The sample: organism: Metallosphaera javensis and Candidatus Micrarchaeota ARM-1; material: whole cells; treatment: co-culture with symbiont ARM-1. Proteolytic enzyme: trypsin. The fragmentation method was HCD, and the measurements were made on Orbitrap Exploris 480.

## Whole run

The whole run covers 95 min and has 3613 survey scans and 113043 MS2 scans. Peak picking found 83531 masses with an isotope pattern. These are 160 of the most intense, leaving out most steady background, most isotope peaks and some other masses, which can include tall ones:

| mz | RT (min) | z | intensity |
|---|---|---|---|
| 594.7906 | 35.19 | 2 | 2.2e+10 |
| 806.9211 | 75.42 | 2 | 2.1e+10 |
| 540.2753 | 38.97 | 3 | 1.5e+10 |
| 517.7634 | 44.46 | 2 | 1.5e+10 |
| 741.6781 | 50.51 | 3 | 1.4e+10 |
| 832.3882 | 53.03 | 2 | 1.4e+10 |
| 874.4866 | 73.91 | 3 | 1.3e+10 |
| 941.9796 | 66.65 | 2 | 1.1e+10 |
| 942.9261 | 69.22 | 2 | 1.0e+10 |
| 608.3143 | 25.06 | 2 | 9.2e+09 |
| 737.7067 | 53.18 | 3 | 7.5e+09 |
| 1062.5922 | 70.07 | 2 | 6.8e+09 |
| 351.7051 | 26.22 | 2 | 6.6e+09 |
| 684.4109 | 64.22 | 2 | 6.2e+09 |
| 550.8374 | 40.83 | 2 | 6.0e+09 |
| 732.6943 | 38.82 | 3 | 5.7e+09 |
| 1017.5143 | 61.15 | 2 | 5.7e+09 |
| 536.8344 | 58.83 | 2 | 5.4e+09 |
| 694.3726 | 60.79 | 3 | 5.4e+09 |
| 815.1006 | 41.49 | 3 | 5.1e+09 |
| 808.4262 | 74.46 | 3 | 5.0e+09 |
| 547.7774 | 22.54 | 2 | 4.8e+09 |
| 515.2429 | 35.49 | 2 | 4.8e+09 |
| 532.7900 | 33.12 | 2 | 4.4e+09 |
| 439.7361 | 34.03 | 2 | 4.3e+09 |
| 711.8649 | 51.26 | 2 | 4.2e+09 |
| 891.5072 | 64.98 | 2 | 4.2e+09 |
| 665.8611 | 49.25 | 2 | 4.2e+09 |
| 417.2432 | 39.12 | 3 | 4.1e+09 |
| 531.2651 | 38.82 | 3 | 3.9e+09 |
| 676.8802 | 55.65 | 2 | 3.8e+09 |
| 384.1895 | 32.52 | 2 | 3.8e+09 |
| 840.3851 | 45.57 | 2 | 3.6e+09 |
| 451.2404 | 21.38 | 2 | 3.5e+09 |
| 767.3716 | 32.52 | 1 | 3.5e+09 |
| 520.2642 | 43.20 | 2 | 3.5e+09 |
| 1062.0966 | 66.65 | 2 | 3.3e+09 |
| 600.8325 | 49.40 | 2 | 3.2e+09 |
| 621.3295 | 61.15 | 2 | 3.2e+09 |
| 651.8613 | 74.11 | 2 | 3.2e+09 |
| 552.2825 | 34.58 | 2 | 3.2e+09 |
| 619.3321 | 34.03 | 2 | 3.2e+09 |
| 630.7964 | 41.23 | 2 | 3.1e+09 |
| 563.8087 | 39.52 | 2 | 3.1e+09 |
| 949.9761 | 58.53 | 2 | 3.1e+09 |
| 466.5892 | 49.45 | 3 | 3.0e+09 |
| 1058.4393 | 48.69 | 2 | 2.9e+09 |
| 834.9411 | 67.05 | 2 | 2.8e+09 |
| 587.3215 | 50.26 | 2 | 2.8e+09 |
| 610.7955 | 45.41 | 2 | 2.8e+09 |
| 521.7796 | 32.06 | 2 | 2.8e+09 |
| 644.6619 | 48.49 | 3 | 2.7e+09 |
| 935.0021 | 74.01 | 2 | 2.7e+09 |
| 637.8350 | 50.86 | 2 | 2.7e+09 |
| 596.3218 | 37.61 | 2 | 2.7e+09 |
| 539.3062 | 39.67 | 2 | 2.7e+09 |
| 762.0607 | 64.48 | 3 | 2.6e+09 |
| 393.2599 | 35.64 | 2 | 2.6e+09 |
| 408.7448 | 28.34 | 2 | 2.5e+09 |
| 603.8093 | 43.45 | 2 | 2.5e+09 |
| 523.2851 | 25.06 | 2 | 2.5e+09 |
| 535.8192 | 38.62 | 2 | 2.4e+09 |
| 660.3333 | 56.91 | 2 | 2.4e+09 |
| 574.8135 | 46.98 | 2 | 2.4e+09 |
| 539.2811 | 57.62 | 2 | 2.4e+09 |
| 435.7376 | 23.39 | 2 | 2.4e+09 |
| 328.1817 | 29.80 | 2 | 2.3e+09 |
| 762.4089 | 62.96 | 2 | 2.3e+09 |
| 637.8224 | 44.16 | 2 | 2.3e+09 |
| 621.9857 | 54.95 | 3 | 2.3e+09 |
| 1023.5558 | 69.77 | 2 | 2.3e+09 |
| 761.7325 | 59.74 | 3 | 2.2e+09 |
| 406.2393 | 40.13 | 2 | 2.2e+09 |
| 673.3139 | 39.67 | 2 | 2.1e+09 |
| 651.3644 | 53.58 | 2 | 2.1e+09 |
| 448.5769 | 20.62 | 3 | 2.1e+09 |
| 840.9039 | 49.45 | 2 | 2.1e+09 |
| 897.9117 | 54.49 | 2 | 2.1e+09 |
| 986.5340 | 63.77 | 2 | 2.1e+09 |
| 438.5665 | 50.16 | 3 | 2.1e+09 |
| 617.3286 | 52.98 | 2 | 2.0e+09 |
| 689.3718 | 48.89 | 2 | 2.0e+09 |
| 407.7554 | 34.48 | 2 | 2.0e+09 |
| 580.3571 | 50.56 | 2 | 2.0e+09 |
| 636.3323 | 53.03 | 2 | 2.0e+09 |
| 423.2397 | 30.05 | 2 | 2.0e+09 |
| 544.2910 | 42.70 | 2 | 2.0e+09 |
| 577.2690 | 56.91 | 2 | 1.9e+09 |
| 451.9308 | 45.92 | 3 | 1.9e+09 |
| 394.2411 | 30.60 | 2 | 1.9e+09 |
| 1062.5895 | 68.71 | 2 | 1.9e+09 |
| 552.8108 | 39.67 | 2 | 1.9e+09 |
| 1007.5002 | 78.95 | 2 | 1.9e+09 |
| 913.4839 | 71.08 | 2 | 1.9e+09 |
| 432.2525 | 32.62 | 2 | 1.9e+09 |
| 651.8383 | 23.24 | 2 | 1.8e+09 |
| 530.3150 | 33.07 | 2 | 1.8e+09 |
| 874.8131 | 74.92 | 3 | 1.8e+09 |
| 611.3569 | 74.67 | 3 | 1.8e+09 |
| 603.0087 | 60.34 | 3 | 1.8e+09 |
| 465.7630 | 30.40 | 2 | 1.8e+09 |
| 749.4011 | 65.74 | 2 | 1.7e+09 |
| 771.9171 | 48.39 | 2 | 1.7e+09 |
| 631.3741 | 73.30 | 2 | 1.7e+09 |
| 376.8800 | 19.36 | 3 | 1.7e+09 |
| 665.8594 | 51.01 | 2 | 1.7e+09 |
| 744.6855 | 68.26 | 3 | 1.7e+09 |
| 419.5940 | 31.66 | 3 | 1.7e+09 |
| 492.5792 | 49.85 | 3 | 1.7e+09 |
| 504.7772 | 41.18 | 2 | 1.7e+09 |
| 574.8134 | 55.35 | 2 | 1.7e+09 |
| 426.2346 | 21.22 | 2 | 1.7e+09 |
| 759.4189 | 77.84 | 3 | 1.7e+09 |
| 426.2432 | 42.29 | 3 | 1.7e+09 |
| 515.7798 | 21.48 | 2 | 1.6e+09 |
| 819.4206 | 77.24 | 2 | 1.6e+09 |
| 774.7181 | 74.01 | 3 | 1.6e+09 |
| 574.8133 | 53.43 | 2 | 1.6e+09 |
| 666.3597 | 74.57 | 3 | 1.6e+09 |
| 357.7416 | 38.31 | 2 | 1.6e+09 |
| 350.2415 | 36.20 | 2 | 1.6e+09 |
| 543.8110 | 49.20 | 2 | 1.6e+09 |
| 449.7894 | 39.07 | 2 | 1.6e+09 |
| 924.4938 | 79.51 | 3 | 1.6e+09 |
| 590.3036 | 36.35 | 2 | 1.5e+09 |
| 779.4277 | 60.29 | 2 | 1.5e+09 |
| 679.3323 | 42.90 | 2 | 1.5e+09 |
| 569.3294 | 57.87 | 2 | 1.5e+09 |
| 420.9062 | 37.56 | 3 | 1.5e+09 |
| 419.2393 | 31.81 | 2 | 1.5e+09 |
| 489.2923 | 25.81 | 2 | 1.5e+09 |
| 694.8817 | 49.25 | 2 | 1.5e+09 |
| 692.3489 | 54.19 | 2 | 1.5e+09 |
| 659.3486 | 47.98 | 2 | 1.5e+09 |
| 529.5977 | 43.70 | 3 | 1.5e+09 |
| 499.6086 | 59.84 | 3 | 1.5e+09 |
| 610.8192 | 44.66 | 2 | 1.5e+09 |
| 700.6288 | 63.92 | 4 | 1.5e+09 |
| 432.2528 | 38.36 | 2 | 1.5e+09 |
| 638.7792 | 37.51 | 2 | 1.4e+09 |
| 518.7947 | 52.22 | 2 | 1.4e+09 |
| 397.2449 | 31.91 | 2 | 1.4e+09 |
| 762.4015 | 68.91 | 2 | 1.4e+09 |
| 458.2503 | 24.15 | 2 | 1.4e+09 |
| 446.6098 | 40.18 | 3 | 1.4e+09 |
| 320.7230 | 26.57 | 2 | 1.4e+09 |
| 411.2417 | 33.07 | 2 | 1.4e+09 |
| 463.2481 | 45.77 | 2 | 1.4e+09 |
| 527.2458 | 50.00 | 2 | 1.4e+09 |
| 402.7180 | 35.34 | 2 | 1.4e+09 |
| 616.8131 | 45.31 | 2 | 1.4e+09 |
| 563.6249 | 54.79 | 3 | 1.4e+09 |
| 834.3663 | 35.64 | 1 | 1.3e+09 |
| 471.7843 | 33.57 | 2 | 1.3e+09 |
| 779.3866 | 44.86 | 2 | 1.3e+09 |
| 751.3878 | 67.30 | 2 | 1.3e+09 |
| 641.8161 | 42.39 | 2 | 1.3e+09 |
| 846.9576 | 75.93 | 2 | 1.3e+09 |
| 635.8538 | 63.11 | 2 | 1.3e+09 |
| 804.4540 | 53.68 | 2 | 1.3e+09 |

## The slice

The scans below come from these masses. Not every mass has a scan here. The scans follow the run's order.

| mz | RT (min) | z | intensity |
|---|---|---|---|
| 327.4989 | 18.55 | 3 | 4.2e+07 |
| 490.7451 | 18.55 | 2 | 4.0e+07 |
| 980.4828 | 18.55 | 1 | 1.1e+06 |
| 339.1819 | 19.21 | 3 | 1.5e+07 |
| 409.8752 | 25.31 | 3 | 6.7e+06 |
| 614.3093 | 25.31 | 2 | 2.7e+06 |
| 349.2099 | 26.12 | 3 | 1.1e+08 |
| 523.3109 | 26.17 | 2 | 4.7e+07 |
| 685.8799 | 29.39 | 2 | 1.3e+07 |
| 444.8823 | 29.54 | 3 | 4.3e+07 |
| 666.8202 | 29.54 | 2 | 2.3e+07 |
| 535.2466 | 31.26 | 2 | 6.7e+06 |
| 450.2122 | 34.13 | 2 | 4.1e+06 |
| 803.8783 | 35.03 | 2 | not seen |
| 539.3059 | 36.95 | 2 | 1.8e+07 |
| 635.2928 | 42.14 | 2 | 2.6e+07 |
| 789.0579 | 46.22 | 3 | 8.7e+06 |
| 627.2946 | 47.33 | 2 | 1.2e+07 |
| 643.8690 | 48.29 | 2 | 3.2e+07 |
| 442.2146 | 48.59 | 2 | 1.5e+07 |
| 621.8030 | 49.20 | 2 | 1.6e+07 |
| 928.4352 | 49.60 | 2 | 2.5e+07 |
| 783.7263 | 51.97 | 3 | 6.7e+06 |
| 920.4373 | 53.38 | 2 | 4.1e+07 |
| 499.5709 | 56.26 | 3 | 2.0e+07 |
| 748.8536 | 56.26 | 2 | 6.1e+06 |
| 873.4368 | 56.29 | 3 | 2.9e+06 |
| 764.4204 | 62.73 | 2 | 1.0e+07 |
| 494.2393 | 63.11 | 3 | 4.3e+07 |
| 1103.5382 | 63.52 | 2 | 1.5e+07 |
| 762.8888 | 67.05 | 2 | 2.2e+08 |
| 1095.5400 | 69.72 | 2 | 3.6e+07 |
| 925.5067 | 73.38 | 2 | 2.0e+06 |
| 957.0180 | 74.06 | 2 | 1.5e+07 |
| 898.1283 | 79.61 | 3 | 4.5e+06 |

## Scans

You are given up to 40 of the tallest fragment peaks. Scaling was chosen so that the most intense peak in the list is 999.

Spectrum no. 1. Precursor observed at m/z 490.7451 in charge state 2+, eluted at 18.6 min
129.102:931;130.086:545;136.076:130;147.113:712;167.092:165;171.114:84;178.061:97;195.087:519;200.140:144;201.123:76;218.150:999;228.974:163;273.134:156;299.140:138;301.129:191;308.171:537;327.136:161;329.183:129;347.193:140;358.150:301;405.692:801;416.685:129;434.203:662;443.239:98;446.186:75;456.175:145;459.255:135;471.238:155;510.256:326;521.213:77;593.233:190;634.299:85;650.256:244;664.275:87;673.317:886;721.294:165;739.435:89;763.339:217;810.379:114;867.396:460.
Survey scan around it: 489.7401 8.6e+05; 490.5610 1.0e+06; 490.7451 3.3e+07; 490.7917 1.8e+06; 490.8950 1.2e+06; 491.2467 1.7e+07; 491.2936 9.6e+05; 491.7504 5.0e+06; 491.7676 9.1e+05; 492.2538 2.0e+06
Peak identities: 147.113: y1, 218.150: y2, 347.193: y3, 510.256: y4, 673.317: y5, 810.379: y6, 405.692: y6^2, 867.396: y7, 434.203: y7^2, 171.114: b2, 308.171: b3, 471.238: b4, 634.299: b5, 763.339: b6, 129.102: y1-H2O, 130.086: y1-NH3, 200.140: y2-H2O, 201.123: y2-NH3, 329.183: y3-H2O, 443.239: a4, 167.092: int GH-CO, 195.087: int GH, 273.134: int HY-CO, 299.140: int YY-CO, 301.129: int HY, 327.136: int YY, 358.150: int GHY, 456.175: int YYE, 521.213: int GHYY, 593.233: int HYYE, 136.076: imm. Y
Candidate: IGHYYEAK - 99%

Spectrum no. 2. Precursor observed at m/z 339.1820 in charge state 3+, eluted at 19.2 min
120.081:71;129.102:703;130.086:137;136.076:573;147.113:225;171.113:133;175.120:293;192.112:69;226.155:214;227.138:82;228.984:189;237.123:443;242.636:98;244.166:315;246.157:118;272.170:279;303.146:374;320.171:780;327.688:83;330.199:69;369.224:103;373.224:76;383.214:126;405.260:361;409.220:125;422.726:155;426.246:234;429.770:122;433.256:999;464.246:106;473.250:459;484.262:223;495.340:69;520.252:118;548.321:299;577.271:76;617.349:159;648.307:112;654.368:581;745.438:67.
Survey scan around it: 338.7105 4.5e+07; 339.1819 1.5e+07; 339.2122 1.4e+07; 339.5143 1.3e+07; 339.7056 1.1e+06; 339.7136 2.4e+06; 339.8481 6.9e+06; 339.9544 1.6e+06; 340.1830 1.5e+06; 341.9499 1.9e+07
Peak identities: 175.120: y1, 246.157: y2, 383.214: y3, 192.112: y3^2, 484.262: y4, 242.636: y4^2, 654.368: y6, 327.688: y6^2, 409.220: y7^2, 171.113: a2, 136.076: imm. Y
Candidate: PTYGITHAR - 99%

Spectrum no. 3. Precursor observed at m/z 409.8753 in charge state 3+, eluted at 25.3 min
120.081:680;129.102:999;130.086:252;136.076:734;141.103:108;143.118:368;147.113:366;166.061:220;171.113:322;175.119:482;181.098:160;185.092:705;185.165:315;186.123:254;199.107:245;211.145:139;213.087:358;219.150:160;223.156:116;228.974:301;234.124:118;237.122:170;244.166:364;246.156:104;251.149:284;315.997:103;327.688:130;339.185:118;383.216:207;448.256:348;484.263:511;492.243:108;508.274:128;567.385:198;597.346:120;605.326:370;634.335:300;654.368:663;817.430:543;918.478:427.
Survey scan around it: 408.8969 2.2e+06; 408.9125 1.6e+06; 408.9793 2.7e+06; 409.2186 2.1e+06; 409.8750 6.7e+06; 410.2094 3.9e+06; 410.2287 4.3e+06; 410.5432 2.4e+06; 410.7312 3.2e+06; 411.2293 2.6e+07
Compared with scan 2, this peptide measures about 212.08 Da heavier. The peaks in common include that scan's y1, y2, y3, y4, y6 and y6^2.
Peak identities: 175.119: y1, 246.156: y2, 383.216: y3, 484.263: y4, 597.346: y5, 654.368: y6, 327.688: y6^2, 817.430: y7, 918.478: y8, 508.274: y9^2, 339.185: y9^3, 213.087: b2, 234.124: y4-NH3^2, 185.092: a2, 143.118: int GI-CO, 171.113: int GI, 181.098: int PT-H2O, 199.107: int PT, 136.076: imm. Y
Candidate: PDPTYGITHAR - 99%

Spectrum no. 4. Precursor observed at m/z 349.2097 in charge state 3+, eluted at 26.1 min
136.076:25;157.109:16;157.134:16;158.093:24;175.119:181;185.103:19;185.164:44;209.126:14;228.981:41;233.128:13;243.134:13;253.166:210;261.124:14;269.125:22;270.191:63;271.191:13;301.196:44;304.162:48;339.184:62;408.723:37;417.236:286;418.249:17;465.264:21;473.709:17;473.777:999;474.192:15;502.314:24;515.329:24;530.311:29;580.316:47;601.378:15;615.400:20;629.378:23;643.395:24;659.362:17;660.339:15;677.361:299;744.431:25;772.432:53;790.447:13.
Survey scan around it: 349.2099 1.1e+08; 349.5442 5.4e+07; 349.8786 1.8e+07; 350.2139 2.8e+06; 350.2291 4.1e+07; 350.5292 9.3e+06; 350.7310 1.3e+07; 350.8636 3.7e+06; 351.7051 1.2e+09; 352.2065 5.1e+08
Peak identities: 175.119: y1, 304.162: y2, 209.126: y3^2, 580.316: y4, 677.361: y5, 339.184: y5^2, 417.236: y6^2, 473.777: y7^2, 629.378: b5, 157.109: y1-H2O, 158.093: y1-NH3, 660.339: y5-NH3, 408.723: y6-NH3^2, 465.264: y7-NH3^2, 185.164: a2, 601.378: a5, 233.128: int PY-CO, 243.134: int LE, 261.124: int PY, 270.191: int LR, 530.311: int LRPY, 136.076: imm. Y
Candidate: VLRPYLER - 99%

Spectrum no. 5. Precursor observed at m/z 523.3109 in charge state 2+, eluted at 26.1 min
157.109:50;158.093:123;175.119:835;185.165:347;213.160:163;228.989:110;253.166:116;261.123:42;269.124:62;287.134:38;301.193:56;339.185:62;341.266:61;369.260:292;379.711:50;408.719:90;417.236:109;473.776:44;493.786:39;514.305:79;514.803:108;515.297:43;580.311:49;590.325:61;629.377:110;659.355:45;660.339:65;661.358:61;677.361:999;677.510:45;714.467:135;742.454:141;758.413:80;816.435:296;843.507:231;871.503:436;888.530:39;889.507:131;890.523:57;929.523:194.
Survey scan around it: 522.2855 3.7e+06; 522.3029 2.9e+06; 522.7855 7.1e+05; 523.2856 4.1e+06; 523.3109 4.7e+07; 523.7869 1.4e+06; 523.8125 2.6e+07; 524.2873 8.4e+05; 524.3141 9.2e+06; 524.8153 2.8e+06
The same neutral mass as scan 4, at another charge and at about the same time. Shared peaks include scan 4's b5, y1, y4, y5, y5^2, y6^2 and y7^2.
Peak identities: 175.119: y1, 580.311: y4, 677.361: y5, 339.185: y5^2, 417.236: y6^2, 473.776: y7^2, 213.160: b2, 369.260: b3, 629.377: b5, 742.454: b6, 871.503: b7, 157.109: y1-H2O, 158.093: y1-NH3, 287.134: y2-NH3, 659.355: y5-H2O, 660.339: y5-NH3, 816.435: y6-NH3, 408.719: y6-NH3^2, 929.523: y7-NH3, 185.165: a2, 341.266: a3, 714.467: a6, 843.507: a7, 514.305: precursor-H2O^2, 514.803: precursor-NH3^2, 261.123: int PY
Candidate: VLRPYLER - 99%

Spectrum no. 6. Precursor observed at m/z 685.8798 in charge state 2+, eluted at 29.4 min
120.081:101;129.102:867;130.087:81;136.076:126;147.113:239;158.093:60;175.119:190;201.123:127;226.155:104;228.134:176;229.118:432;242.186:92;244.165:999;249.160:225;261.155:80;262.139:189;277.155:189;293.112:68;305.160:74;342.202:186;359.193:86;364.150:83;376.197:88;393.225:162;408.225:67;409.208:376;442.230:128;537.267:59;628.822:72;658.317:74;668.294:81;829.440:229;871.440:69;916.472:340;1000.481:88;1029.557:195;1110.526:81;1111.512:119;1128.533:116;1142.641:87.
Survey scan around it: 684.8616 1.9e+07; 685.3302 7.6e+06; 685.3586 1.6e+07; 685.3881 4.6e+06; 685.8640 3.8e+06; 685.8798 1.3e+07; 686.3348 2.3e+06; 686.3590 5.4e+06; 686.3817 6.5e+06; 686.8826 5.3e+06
Peak identities: 147.113: y1, 262.139: y2, 829.440: y7, 916.472: y8, 1029.557: y9, 1142.641: y10, 229.118: b2, 342.202: b3, 129.102: y1-H2O, 130.087: y1-NH3, 201.123: a2
Candidate: VEIISPVNQ(+0.98)KDK - 50%; else VEIISPVN(+0.98)QKDK - 40%

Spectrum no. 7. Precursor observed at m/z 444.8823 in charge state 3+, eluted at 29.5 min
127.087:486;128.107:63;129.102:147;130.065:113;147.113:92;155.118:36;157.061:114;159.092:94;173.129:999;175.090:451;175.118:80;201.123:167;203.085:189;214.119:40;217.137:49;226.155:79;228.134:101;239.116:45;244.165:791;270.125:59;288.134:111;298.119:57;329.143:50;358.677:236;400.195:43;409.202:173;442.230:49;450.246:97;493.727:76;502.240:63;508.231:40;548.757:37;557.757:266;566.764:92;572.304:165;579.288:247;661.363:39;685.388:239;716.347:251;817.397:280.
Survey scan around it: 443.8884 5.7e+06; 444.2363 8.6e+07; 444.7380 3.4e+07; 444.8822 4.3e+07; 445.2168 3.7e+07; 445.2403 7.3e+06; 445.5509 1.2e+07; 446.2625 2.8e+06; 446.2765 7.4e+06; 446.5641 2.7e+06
Peak identities: none
Candidate: none found

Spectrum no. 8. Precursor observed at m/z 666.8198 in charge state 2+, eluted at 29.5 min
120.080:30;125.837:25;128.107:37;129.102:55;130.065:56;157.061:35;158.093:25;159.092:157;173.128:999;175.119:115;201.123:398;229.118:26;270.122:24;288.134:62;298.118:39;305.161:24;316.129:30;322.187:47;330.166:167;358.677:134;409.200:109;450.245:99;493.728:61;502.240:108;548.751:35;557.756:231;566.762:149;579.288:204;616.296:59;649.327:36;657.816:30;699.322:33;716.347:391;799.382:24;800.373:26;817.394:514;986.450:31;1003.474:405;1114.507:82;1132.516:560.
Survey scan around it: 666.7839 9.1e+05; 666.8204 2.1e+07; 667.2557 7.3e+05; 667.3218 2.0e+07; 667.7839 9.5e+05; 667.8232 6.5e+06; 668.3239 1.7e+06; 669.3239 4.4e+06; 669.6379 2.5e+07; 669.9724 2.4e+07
Peak identities: none
Candidate: unknown

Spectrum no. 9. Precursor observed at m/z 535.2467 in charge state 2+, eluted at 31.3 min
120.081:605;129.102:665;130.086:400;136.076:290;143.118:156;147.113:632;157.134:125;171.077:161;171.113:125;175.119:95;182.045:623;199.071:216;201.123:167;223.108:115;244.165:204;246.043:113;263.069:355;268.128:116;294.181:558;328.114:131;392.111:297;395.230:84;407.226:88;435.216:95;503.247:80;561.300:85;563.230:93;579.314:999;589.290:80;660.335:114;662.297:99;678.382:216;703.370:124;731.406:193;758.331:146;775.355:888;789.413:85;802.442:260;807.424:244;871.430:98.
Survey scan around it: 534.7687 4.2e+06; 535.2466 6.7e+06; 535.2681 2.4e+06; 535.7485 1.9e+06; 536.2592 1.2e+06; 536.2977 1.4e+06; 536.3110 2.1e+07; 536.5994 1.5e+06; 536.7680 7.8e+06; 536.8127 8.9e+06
Peak identities: none
Candidate: unknown

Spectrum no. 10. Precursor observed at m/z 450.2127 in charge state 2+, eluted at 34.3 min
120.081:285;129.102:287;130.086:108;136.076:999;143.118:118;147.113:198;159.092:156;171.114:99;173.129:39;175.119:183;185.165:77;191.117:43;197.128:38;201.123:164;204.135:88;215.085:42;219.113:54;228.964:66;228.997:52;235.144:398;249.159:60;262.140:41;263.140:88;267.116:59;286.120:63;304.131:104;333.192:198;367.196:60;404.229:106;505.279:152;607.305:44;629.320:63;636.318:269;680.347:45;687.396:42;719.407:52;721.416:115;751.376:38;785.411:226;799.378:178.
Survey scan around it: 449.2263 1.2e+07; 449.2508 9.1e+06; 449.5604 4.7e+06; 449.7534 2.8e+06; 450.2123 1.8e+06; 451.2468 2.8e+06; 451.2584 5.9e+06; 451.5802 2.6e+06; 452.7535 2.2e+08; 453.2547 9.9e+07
Peak identities: 147.113: y1, 129.102: y1-H2O, 130.086: y1-NH3, 607.305: y5-CH4SO, 201.123: a2, 136.076: imm. Y
Candidate: DLYDM(+15.99)VK - 60%; else another sequence or form - 40%

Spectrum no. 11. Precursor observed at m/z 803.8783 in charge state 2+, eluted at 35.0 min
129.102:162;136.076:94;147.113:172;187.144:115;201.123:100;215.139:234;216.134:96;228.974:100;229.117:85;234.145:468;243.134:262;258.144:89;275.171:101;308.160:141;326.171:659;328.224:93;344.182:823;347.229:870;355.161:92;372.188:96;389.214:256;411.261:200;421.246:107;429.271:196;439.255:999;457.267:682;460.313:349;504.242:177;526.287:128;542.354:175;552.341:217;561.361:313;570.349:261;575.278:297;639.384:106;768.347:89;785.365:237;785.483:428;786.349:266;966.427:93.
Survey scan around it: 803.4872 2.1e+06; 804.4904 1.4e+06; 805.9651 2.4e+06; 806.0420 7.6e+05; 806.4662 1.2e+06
Peak identities: 966.427: y8, 229.117: b2, 201.123: a2, 258.144: a3
Candidate: LDGQNLELSC(+57.02)TNSR - 60%; else another sequence or form - 40%

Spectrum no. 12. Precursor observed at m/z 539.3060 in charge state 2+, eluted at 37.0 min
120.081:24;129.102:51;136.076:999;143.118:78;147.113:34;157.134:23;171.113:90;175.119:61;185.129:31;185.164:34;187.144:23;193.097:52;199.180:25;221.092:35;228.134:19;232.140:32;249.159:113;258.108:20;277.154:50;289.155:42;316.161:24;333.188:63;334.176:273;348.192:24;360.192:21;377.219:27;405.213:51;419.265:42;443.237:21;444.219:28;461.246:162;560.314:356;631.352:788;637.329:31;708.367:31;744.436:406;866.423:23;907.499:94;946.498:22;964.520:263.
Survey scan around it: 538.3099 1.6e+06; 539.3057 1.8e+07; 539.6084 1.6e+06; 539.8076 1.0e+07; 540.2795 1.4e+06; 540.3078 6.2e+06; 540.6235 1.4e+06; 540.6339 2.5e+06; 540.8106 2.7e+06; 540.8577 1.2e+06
Peak identities: 175.119: y1, 232.140: y2, 333.188: y3, 461.246: y4, 560.314: y5, 631.352: y6, 744.436: y7, 907.499: y8, 964.520: y9, 171.113: b2, 334.176: b3, 443.237: y4-H2O, 444.219: y4-NH3, 316.161: b3-H2O, 143.118: a2, 157.134: int LA-CO, 185.129: int LA, 193.097: int GY-CO, 221.092: int GY, 228.134: int VQ, 249.159: int YL-CO, 277.154: int YL, 348.192: int YLA, 405.213: int GYLA, 136.076: imm. Y
Candidate: LGYLAVQTGR - 99%

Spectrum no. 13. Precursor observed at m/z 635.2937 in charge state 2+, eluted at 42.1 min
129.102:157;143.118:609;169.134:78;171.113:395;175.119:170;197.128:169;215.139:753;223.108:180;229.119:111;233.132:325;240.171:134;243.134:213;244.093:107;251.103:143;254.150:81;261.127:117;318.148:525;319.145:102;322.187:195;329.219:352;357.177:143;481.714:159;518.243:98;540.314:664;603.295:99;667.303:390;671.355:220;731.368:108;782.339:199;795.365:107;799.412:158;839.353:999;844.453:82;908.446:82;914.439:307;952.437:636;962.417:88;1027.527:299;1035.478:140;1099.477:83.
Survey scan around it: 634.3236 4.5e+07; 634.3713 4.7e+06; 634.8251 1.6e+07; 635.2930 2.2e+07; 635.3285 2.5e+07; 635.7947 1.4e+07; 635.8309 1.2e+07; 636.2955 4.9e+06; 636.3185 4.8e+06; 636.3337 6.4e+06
Peak identities: 175.119: y1, 322.187: y2, 667.303: y5, 782.339: y6, 839.353: y7, 952.437: y8, 1099.477: y9, 171.113: b2, 318.148: b3, 1035.478: y9-CH4SO, 254.150: b3-CH4SO, 143.118: a2, 603.295: precursor-CH4SO^2, 233.132: int IM(+15.99)-CO, 261.127: int IM(+15.99)
Candidate: GIM(+15.99)LGDSEEFR - 99%

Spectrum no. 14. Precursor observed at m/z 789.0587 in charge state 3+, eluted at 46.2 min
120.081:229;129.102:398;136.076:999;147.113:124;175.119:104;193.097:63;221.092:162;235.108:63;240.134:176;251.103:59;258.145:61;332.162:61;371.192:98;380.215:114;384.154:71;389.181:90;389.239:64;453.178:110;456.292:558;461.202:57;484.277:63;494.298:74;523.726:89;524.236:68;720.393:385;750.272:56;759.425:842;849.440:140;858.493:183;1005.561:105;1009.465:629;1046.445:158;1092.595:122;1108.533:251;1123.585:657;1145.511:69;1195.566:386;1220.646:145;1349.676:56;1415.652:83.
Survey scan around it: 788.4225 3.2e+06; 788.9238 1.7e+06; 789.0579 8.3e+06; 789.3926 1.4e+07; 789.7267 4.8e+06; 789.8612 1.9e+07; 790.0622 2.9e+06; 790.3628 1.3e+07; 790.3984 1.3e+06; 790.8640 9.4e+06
Peak identities: 147.113: y1, 389.239: y3, 759.425: y7, 380.215: y7^2, 858.493: y8, 1005.561: y9, 1092.595: y10, 1220.646: y12, 258.145: b2, 1046.445: b9, 523.726: b9^2, 1145.511: b10, 129.102: y1-H2O, 240.134: b2-H2O, 524.236: b5-NH3, 371.192: int VPSS, 484.277: int PSSVI, 120.081: imm. F
Candidate: KEPGEM(+15.99)TQEVGASFVPSSVIEK - 90%

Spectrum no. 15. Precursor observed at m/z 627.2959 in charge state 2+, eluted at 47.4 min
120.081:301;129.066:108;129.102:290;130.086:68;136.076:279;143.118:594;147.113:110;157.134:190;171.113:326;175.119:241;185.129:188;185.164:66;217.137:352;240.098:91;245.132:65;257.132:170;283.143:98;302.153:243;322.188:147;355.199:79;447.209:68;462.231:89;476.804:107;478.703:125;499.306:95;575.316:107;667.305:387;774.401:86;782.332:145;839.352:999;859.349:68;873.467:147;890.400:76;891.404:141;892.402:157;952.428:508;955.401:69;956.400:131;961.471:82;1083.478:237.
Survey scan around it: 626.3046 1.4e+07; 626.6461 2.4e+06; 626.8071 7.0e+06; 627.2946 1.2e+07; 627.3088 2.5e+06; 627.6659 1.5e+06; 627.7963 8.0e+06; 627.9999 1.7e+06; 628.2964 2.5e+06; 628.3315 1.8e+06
Compared with scan 13, the neutral mass is about 16.00 Da lighter. The peaks in common include that scan's b2, y1, y2, y5, y6 and y7. Shifted by that mass: that scan's b3 to 302.153, y9 to 1083.478.
Peak identities: 175.119: y1, 322.188: y2, 667.305: y5, 782.332: y6, 839.352: y7, 1083.478: y9, 171.113: b2, 302.153: b3, 143.118: a2, 217.137: int IM-CO, 245.132: int IM, 120.081: imm. F
Candidate: GIMLGDSEEFR - 99%

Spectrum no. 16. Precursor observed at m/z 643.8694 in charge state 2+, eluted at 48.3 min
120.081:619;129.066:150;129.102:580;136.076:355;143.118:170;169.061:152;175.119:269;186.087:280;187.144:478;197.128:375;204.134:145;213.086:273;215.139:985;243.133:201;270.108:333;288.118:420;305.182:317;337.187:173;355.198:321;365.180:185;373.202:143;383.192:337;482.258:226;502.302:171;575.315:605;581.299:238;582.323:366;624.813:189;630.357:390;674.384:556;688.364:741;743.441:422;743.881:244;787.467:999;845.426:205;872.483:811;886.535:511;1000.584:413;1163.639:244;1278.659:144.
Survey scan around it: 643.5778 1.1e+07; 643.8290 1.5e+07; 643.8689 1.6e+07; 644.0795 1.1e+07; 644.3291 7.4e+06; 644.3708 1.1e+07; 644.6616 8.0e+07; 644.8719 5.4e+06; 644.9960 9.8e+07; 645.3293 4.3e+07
Peak identities: 204.134: y2, 305.182: y3, 575.315: y6, 674.384: y7, 787.467: y8, 886.535: y9, 288.118: b3, 129.102: y1-H2O, 169.061: b2-H2O, 270.108: b3-H2O, 383.192: b4-H2O, 482.258: b5-H2O
Candidate: EGTLVLVGNVTGK - 99%

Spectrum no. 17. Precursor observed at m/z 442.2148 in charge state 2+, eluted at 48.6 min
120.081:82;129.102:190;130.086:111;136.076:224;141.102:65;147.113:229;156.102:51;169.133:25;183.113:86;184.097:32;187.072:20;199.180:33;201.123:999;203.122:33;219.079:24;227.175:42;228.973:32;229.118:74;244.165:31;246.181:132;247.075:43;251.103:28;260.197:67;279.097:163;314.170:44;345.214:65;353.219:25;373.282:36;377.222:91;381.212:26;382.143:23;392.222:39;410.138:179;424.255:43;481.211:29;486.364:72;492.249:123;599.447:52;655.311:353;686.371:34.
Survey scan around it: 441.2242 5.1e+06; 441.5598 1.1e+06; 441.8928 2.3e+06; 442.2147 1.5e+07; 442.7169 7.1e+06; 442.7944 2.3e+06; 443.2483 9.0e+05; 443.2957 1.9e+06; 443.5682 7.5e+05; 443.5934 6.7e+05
Peak identities: 147.113: y1, 246.181: y2, 377.222: y3, 492.249: y4, 655.311: y5, 229.118: b2, 129.102: y1-H2O, 130.086: y1-NH3, 201.123: a2, 219.079: int DM-CO, 247.075: int DM, 251.103: int YD-CO, 279.097: int YD, 410.138: int YDM, 136.076: imm. Y
Candidate: DLYDMVK - 95%

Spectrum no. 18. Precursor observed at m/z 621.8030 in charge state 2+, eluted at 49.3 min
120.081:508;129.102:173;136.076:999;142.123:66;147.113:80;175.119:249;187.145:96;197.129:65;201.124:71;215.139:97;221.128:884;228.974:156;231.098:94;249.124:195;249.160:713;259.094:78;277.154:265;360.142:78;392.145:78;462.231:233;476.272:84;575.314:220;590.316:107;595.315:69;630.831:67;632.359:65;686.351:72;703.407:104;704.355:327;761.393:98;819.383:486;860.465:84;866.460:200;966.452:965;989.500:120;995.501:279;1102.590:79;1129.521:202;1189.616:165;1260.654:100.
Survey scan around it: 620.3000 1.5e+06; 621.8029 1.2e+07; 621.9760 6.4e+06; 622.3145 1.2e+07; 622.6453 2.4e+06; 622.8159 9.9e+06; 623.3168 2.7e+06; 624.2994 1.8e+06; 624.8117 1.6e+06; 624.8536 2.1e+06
Peak identities: 175.119: y1, 462.231: y4, 575.314: y5, 704.355: y6, 819.383: y7, 966.452: y8, 1129.521: y9, 277.154: b2, 686.351: y6-H2O, 249.160: a2, 201.124: int IS, 392.145: int FDE, 120.081: imm. F, 136.076: imm. Y
Candidate: LYFDEISAER - 99%

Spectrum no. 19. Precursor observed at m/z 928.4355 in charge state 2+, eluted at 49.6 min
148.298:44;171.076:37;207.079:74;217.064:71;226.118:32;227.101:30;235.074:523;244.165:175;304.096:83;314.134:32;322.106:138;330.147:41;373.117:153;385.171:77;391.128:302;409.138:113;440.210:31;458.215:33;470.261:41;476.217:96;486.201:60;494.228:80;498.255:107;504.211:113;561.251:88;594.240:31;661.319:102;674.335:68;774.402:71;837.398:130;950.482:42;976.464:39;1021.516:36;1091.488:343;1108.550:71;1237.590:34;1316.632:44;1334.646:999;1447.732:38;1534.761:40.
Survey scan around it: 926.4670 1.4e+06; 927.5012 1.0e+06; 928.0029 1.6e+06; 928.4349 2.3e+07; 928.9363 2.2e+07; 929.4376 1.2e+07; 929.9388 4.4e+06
Peak identities: 244.165: y2, 561.251: y5, 674.335: y6, 837.398: y7, 950.482: y8, 1021.516: y9, 1108.550: y10, 1237.590: y11, 1334.646: y12, 1447.732: y13, 1534.761: y14, 235.074: b2, 322.106: b3, 409.138: b4, 1316.632: y12-H2O, 171.076: b2-CH4SO, 217.064: b2-H2O, 304.096: b3-H2O, 391.128: b4-H2O, 504.211: b5-H2O, 207.079: a2, 227.101: int PE, 314.134: int PES, 385.171: int PESA, 498.255: int PESAI, 661.319: int PESAIY
Candidate: M(+15.99)SSSIPESAIYLSDDPK - 99%

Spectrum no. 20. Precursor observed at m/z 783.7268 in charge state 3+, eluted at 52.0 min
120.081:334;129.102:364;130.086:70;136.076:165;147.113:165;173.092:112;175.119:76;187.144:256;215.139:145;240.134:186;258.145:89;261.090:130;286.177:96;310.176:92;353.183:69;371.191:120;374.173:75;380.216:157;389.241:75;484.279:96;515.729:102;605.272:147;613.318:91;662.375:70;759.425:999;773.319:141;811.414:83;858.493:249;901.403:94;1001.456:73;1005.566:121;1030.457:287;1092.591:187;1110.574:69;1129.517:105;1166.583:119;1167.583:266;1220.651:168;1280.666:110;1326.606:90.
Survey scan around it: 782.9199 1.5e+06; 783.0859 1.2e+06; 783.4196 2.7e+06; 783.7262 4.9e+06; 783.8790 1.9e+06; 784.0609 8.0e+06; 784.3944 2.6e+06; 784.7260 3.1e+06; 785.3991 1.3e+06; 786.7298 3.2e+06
Compared with scan 14, this peptide measures about 16.00 Da lighter. Shared peaks include that scan's y1, y3, y7, y7^2, y8, y9, y10 and y12. Shifted by that mass, divided by the ion's charge: that scan's b9 to 1030.457, b9^2 to 515.729, b10 to 1129.517.
Peak identities: 147.113: y1, 389.241: y3, 662.375: y6, 759.425: y7, 380.216: y7^2, 858.493: y8, 1005.566: y9, 1092.591: y10, 1220.651: y12, 258.145: b2, 901.403: b8, 1030.457: b9, 515.729: b9^2, 1129.517: b10, 129.102: y1-H2O, 130.086: y1-NH3, 240.134: b2-H2O, 1326.606: b13-H2O, 261.090: int EM, 371.191: int VPSS, 484.279: int PSSVI, 613.318: int PSSVIE, 120.081: imm. F
Candidate: KEPGEMTQEVGASFVPSSVIEK - 99%

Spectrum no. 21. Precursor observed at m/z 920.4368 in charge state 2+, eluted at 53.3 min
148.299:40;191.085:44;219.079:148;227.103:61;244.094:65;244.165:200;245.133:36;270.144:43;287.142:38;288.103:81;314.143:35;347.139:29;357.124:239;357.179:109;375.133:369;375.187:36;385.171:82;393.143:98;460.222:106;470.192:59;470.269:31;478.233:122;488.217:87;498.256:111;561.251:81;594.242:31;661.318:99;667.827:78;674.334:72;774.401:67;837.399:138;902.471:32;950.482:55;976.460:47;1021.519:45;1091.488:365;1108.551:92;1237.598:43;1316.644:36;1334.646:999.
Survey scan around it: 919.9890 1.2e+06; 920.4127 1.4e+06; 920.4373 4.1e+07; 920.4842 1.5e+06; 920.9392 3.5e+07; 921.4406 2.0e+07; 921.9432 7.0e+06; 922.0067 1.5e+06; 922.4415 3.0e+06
Relative to scan 19, the neutral mass is about 16.00 Da lighter. Recurring here: that scan's y5, y6, y7, y8, y9, y10, y11 and y12. Shifted by that mass: that scan's b2 to 219.079, b4 to 393.143.
Peak identities: 244.165: y2, 561.251: y5, 674.334: y6, 837.399: y7, 950.482: y8, 1021.519: y9, 1108.551: y10, 1237.598: y11, 1334.646: y12, 667.827: y12^2, 219.079: b2, 393.143: b4, 1316.644: y12-H2O, 288.103: b3-H2O, 375.133: b4-H2O, 488.217: b5-H2O, 191.085: a2, 227.103: int PE, 375.187: int SSSI, 385.171: int PESA, 498.256: int PESAI, 661.318: int PESAIY
Candidate: MSSSIPESAIYLSDDPK - 99%

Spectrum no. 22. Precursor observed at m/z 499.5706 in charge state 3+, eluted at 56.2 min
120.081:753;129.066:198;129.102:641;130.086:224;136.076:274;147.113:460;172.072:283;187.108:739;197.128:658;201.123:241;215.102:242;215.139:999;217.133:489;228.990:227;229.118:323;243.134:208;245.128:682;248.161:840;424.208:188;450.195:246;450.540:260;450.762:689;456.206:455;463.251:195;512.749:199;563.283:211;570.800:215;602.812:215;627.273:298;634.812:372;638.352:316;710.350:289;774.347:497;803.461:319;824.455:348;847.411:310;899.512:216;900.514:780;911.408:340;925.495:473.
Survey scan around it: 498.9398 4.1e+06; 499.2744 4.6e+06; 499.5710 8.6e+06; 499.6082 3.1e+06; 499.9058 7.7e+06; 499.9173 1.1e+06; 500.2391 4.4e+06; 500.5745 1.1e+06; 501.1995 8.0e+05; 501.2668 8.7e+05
Peak identities: 147.113: y1, 627.273: y5, 774.347: y6, 911.408: y7, 456.206: y7^2, 512.749: y8^2, 634.812: y10^2, 129.102: y1-H2O, 130.086: y1-NH3, 201.123: y2-NH3, 563.283: y5-CH4SO, 710.350: y6-CH4SO, 847.411: y7-CH4SO, 424.208: y7-CH4SO^2, 602.812: y10-CH4SO^2, 120.081: imm. F
Candidate: GGNPFIHFFDM(+15.99)AK - 99%

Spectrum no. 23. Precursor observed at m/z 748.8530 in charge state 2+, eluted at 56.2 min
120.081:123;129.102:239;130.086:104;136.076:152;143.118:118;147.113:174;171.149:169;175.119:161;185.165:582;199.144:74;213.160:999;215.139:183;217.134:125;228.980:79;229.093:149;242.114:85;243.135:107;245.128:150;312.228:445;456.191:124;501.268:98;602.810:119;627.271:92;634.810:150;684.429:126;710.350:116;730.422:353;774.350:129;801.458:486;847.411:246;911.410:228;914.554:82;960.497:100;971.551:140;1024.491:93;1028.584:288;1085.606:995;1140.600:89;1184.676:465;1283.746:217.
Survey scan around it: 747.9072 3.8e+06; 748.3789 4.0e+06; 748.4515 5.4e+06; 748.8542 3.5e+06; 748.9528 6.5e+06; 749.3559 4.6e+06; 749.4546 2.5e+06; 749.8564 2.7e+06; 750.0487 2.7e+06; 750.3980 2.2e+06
Same neutral mass as scan 22, at another charge and at about the same time. Recurring here: that scan's y1, y6, y7 and y10^2.
Peak identities: 147.113: y1, 774.350: y6, 911.410: y7, 1024.491: y8, 634.810: y10^2, 229.093: b3, 129.102: y1-H2O, 130.086: y1-NH3, 710.350: y6-CH4SO, 847.411: y7-CH4SO, 960.497: y8-CH4SO, 602.810: y10-CH4SO^2, 456.191: b5-NH3, 120.081: imm. F
Candidate: GGNPFIHFFDM(+15.99)AK - 99%
Likely also present: VIVVGGGIAGTIVANR, charge 2, m/z 748.45; its peaks: 175.119: y1, 213.160: b2, 312.228: b3, 730.422: y7, 801.458: y8, 1028.584: y11, 1085.606: y12, 1184.676: y13, 1283.746: y14

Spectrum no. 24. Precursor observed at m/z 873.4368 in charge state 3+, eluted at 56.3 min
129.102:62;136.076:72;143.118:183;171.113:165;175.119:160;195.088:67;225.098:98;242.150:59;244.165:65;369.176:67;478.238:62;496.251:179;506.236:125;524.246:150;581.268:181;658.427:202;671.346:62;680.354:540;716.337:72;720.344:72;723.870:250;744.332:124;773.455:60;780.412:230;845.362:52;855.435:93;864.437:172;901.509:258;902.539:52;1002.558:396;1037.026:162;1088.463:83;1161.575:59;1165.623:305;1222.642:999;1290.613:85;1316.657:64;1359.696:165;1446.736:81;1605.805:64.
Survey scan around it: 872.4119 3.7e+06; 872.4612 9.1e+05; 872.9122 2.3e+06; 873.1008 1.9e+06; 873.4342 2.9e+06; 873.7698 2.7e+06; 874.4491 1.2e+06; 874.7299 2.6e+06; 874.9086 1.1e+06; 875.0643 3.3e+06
Peak identities: 175.119: y1, 524.246: b5, 581.268: b6, 744.332: b7, 1088.463: b11, 864.437: b17^2, 369.176: b4-H2O, 506.236: b5-H2O, 855.435: b17-H2O^2, 496.251: a5, 716.337: a7, 136.076: imm. Y
Candidate: ADISHGYTGADLSALVREAAM(+15.99)NALR - 90%

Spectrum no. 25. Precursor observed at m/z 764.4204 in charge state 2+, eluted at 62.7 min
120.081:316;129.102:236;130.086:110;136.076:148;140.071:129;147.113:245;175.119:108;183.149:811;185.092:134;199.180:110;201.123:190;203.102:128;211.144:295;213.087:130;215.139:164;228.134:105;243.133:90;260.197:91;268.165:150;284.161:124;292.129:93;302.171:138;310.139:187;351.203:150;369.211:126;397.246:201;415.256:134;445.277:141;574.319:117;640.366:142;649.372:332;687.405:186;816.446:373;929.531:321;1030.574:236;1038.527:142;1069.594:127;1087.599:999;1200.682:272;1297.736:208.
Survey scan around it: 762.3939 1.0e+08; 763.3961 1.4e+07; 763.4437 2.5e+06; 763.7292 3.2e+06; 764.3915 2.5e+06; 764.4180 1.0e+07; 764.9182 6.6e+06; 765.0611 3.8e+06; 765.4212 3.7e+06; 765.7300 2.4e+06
Peak identities: 147.113: y1, 260.197: y2, 445.277: y4, 574.319: y5, 687.405: y6, 816.446: y7, 929.531: y8, 1030.574: y9, 1087.599: y10, 1200.682: y11, 1297.736: y12, 649.372: y12^2, 129.102: y1-H2O, 130.086: y1-NH3, 1069.594: y10-H2O, 640.366: y12-H2O^2, 213.087: b2-H2O, 310.139: b3-H2O, 203.102: a2, 183.149: int PL-CO, 211.144: int PL, 215.139: int TI, 243.133: int IE, 268.165: int PLG, 369.211: int TPLG
Candidate: ETPLGTIELENALK - 99%

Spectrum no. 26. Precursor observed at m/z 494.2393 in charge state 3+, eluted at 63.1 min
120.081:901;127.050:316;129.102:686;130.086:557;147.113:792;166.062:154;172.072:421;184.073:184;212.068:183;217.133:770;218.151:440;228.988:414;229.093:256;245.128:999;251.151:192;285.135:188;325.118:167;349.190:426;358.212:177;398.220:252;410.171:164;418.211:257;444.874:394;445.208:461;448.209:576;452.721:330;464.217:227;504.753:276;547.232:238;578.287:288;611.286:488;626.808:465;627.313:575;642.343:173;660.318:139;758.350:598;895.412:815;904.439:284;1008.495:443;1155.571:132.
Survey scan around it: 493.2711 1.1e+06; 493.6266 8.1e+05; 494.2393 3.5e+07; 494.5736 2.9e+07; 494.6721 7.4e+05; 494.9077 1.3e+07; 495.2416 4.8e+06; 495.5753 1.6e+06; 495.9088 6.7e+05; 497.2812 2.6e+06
Against scan 22, this peptide measures about 15.99 Da lighter. Shared peaks include scan 22's y1. Shifted by that mass, divided by the ion's charge: that scan's y5 to 611.286, y6 to 758.350, y7 to 895.412, y7^2 to 448.209, y8^2 to 504.753.
Peak identities: 147.113: y1, 218.151: y2, 349.190: y3, 464.217: y4, 611.286: y5, 758.350: y6, 895.412: y7, 448.209: y7^2, 1008.495: y8, 504.753: y8^2, 1155.571: y9, 578.287: y9^2, 626.808: y10^2, 418.211: y10^3, 229.093: b3, 129.102: y1-H2O, 130.086: y1-NH3, 212.068: b3-NH3, 172.072: int GN, 217.133: int PF-CO, 245.128: int PF, 251.151: int IH, 285.135: int HF, 358.212: int PFI, 398.220: int FIH, 410.171: int FFD, 547.232: int HFFD, 642.343: int PFIHF, 120.081: imm. F, 627.313: y10^2 isotope
Candidate: GGNPFIHFFDMAK - 99%

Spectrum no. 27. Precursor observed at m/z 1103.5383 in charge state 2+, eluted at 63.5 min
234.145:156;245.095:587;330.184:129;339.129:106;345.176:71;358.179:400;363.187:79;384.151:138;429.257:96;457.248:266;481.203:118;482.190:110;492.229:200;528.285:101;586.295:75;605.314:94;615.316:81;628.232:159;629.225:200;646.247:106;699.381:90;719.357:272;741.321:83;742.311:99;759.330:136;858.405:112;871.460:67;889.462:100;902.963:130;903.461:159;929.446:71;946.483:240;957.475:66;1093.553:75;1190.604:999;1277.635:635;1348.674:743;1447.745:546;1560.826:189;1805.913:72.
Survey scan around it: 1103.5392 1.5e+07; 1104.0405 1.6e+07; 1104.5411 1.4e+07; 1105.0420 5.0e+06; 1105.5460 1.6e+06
Peak identities: 234.145: y2, 363.187: y3, 492.229: y4, 605.314: y5, 719.357: y6, 889.462: y8, 946.483: y9, 1093.553: y10, 1190.604: y11, 1277.635: y12, 1348.674: y13, 1447.745: y14, 1560.826: y15, 902.963: y17^2, 646.247: b6, 759.330: b7, 858.405: b8, 929.446: b9, 345.176: y3-H2O, 871.460: y8-H2O, 384.151: b4-H2O, 481.203: b5-H2O, 482.190: b5-NH3, 629.225: b6-NH3, 741.321: b7-H2O, 742.311: b7-NH3, 245.095: int PM(+15.99), 358.179: int PM(+15.99)I, 457.248: int PM(+15.99)IV, 528.285: int PM(+15.99)IVA, 586.295: int PFGGIN, 615.316: int PM(+15.99)IVAS, 903.461: y17^2 isotope
Candidate: ETGNPM(+15.99)IVASPFGGINIEESK - 99%

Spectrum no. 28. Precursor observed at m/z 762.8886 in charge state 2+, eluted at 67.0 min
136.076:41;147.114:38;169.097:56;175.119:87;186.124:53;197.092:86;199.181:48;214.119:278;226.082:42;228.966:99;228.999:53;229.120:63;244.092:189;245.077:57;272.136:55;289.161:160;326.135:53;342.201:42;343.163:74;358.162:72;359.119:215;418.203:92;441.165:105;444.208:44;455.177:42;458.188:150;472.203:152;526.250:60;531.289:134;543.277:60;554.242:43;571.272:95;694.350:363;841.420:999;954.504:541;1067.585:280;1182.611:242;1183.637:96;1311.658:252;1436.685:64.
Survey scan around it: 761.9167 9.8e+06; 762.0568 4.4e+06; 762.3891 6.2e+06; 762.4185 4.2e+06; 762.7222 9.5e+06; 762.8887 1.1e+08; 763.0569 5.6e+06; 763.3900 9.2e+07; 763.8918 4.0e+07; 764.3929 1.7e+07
Peak identities: 175.119: y1, 289.161: y2, 418.203: y3, 531.289: y4, 694.350: y5, 841.420: y6, 954.504: y7, 1067.585: y8, 1182.611: y9, 1311.658: y10, 214.119: b2, 343.163: b3, 458.188: b4, 571.272: b5, 272.136: y2-NH3, 197.092: b2-NH3, 326.135: b3-NH3, 441.165: b4-NH3, 554.242: b5-NH3, 186.124: a2, 543.277: a5, 226.082: int NE-H2O, 229.120: int DL, 244.092: int NE, 245.077: int ED, 342.201: int DLI, 358.162: int EDL, 359.119: int NED, 472.203: int NEDL, 136.076: imm. Y
Candidate: VNEDLIFYLENR - 99%

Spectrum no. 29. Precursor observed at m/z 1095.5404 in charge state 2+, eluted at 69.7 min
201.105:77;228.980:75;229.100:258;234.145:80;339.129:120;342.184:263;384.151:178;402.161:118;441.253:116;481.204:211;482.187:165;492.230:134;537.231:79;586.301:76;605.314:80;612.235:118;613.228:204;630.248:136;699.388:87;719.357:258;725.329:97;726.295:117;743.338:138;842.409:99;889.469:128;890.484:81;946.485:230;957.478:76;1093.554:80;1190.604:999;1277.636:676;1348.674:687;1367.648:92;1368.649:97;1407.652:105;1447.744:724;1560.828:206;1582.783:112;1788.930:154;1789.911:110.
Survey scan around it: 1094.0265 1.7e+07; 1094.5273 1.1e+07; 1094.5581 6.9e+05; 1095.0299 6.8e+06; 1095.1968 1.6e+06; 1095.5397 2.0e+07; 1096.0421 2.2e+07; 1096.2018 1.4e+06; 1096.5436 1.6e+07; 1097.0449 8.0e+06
Against scan 27, this peptide measures about 16.00 Da lighter. Recurring here: scan 27's y8, y9, y10, y11, y12, y13, y14 and y15. Moved by the same mass: scan 27's b7 to 743.338, b8 to 842.409.
Peak identities: 234.145: y2, 492.230: y4, 605.314: y5, 719.357: y6, 889.469: y8, 946.485: y9, 1093.554: y10, 1190.604: y11, 1277.636: y12, 1348.674: y13, 1447.744: y14, 1560.828: y15, 1788.930: y17, 402.161: b4, 743.338: b7, 842.409: b8, 384.151: b4-H2O, 481.204: b5-H2O, 482.187: b5-NH3, 613.228: b6-NH3, 725.329: b7-H2O, 201.105: int PM-CO, 229.100: int PM, 342.184: int PMI, 441.253: int PMIV, 586.301: int PFGGIN
Candidate: ETGNPMIVASPFGGINIEESK - 99%

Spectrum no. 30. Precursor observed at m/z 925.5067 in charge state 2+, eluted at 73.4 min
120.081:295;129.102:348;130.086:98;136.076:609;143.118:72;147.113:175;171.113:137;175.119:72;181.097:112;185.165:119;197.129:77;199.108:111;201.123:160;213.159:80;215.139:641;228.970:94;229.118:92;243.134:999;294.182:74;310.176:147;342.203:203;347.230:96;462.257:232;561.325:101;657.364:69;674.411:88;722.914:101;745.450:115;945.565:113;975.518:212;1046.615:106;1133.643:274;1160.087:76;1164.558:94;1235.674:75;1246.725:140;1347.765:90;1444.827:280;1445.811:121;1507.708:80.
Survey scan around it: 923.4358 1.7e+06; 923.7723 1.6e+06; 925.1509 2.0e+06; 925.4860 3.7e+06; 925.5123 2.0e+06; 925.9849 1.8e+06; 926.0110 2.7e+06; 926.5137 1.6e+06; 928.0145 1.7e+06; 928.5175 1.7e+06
Peak identities: 147.113: y1, 347.230: y3, 462.257: y4, 561.325: y5, 674.411: y6, 745.450: y7, 945.565: y9, 1046.615: y10, 1133.643: y11, 1246.725: y12, 1347.765: y13, 1444.827: y14, 722.914: y14^2, 243.134: b2, 129.102: y1-H2O, 130.086: y1-NH3, 215.139: a2, 171.113: int PT-CO, 181.097: int PT-H2O, 185.165: int LV-CO, 199.108: int PT, 201.123: int LS, 213.159: int LV, 136.076: imm. Y
Candidate: EIYPTLSTSLALVN(+0.98)SLK - 99%

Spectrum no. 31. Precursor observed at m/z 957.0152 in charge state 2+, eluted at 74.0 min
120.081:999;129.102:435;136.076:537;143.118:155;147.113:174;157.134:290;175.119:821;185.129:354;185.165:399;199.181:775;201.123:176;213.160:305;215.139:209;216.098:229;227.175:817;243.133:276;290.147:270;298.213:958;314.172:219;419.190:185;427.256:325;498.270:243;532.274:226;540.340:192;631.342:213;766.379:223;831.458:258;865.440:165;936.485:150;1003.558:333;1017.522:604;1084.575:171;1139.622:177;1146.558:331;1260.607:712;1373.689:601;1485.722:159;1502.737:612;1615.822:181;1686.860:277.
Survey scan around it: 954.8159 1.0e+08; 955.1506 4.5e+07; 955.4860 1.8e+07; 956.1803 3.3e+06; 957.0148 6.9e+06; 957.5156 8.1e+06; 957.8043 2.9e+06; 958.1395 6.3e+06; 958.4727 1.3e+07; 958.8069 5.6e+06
Peak identities: 175.119: y1, 290.147: y2, 1260.607: y10, 1373.689: y11, 1615.822: y13, 185.129: b2, 298.213: b3, 427.256: b4, 540.340: b5, 157.134: a2
Candidate: ALIQ(+0.98)ILTADNWNRLDR - 85%; else another sequence or form - 15%

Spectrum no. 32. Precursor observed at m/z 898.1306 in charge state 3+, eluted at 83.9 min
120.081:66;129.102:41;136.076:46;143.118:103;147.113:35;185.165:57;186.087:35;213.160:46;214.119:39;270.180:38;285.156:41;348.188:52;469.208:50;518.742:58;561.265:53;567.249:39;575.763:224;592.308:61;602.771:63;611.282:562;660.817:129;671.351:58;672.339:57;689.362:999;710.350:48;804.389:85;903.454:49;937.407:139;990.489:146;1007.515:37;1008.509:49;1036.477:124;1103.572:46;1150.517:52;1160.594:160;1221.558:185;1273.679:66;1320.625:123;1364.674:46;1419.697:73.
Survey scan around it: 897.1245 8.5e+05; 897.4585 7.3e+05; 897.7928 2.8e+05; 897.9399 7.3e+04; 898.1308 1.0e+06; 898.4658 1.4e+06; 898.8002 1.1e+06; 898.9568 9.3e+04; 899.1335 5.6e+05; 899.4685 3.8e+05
Peak identities: none
Candidate: unassigned

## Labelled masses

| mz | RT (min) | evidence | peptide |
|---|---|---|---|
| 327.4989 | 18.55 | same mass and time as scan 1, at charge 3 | IGHYYEAK |
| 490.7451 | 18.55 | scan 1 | IGHYYEAK |
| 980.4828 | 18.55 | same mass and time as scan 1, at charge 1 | IGHYYEAK |
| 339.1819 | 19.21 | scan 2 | PTYGITHAR |
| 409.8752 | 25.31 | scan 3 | PDPTYGITHAR |
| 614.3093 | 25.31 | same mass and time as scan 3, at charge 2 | PDPTYGITHAR |
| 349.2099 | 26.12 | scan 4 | VLRPYLER |
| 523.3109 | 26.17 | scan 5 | VLRPYLER |
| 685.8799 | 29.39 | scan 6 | VEIISPVNQ(+0.98)KDK (site uncertain) |
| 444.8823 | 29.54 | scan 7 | not assigned |
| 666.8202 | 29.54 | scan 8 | not assigned |
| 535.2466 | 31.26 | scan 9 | not assigned |
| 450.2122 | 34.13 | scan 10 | DLYDM(+15.99)VK (uncertain) |
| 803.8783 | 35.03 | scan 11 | LDGQNLELSC(+57.02)TNSR (uncertain) |
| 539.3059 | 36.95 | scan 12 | LGYLAVQTGR |
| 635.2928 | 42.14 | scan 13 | GIM(+15.99)LGDSEEFR |
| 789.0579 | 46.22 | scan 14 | KEPGEM(+15.99)TQEVGASFVPSSVIEK |
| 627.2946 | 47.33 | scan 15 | GIMLGDSEEFR |
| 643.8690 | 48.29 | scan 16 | EGTLVLVGNVTGK |
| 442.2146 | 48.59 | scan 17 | DLYDMVK |
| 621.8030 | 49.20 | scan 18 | LYFDEISAER |
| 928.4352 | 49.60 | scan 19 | M(+15.99)SSSIPESAIYLSDDPK |
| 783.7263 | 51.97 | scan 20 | KEPGEMTQEVGASFVPSSVIEK |
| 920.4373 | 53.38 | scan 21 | MSSSIPESAIYLSDDPK |
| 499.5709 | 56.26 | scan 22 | GGNPFIHFFDM(+15.99)AK |
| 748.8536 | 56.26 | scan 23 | GGNPFIHFFDM(+15.99)AK |
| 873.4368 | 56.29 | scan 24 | ADISHGYTGADLSALVREAAM(+15.99)NALR |
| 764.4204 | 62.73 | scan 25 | ETPLGTIELENALK |
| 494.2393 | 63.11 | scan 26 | GGNPFIHFFDMAK |
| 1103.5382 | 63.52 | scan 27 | ETGNPM(+15.99)IVASPFGGINIEESK |
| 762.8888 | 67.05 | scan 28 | VNEDLIFYLENR |
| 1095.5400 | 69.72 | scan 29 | ETGNPMIVASPFGGINIEESK |
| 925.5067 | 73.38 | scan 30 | EIYPTLSTSLALVN(+0.98)SLK |
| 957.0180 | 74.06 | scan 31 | ALIQ(+0.98)ILTADNWNRLDR |
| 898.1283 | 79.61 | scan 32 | not assigned |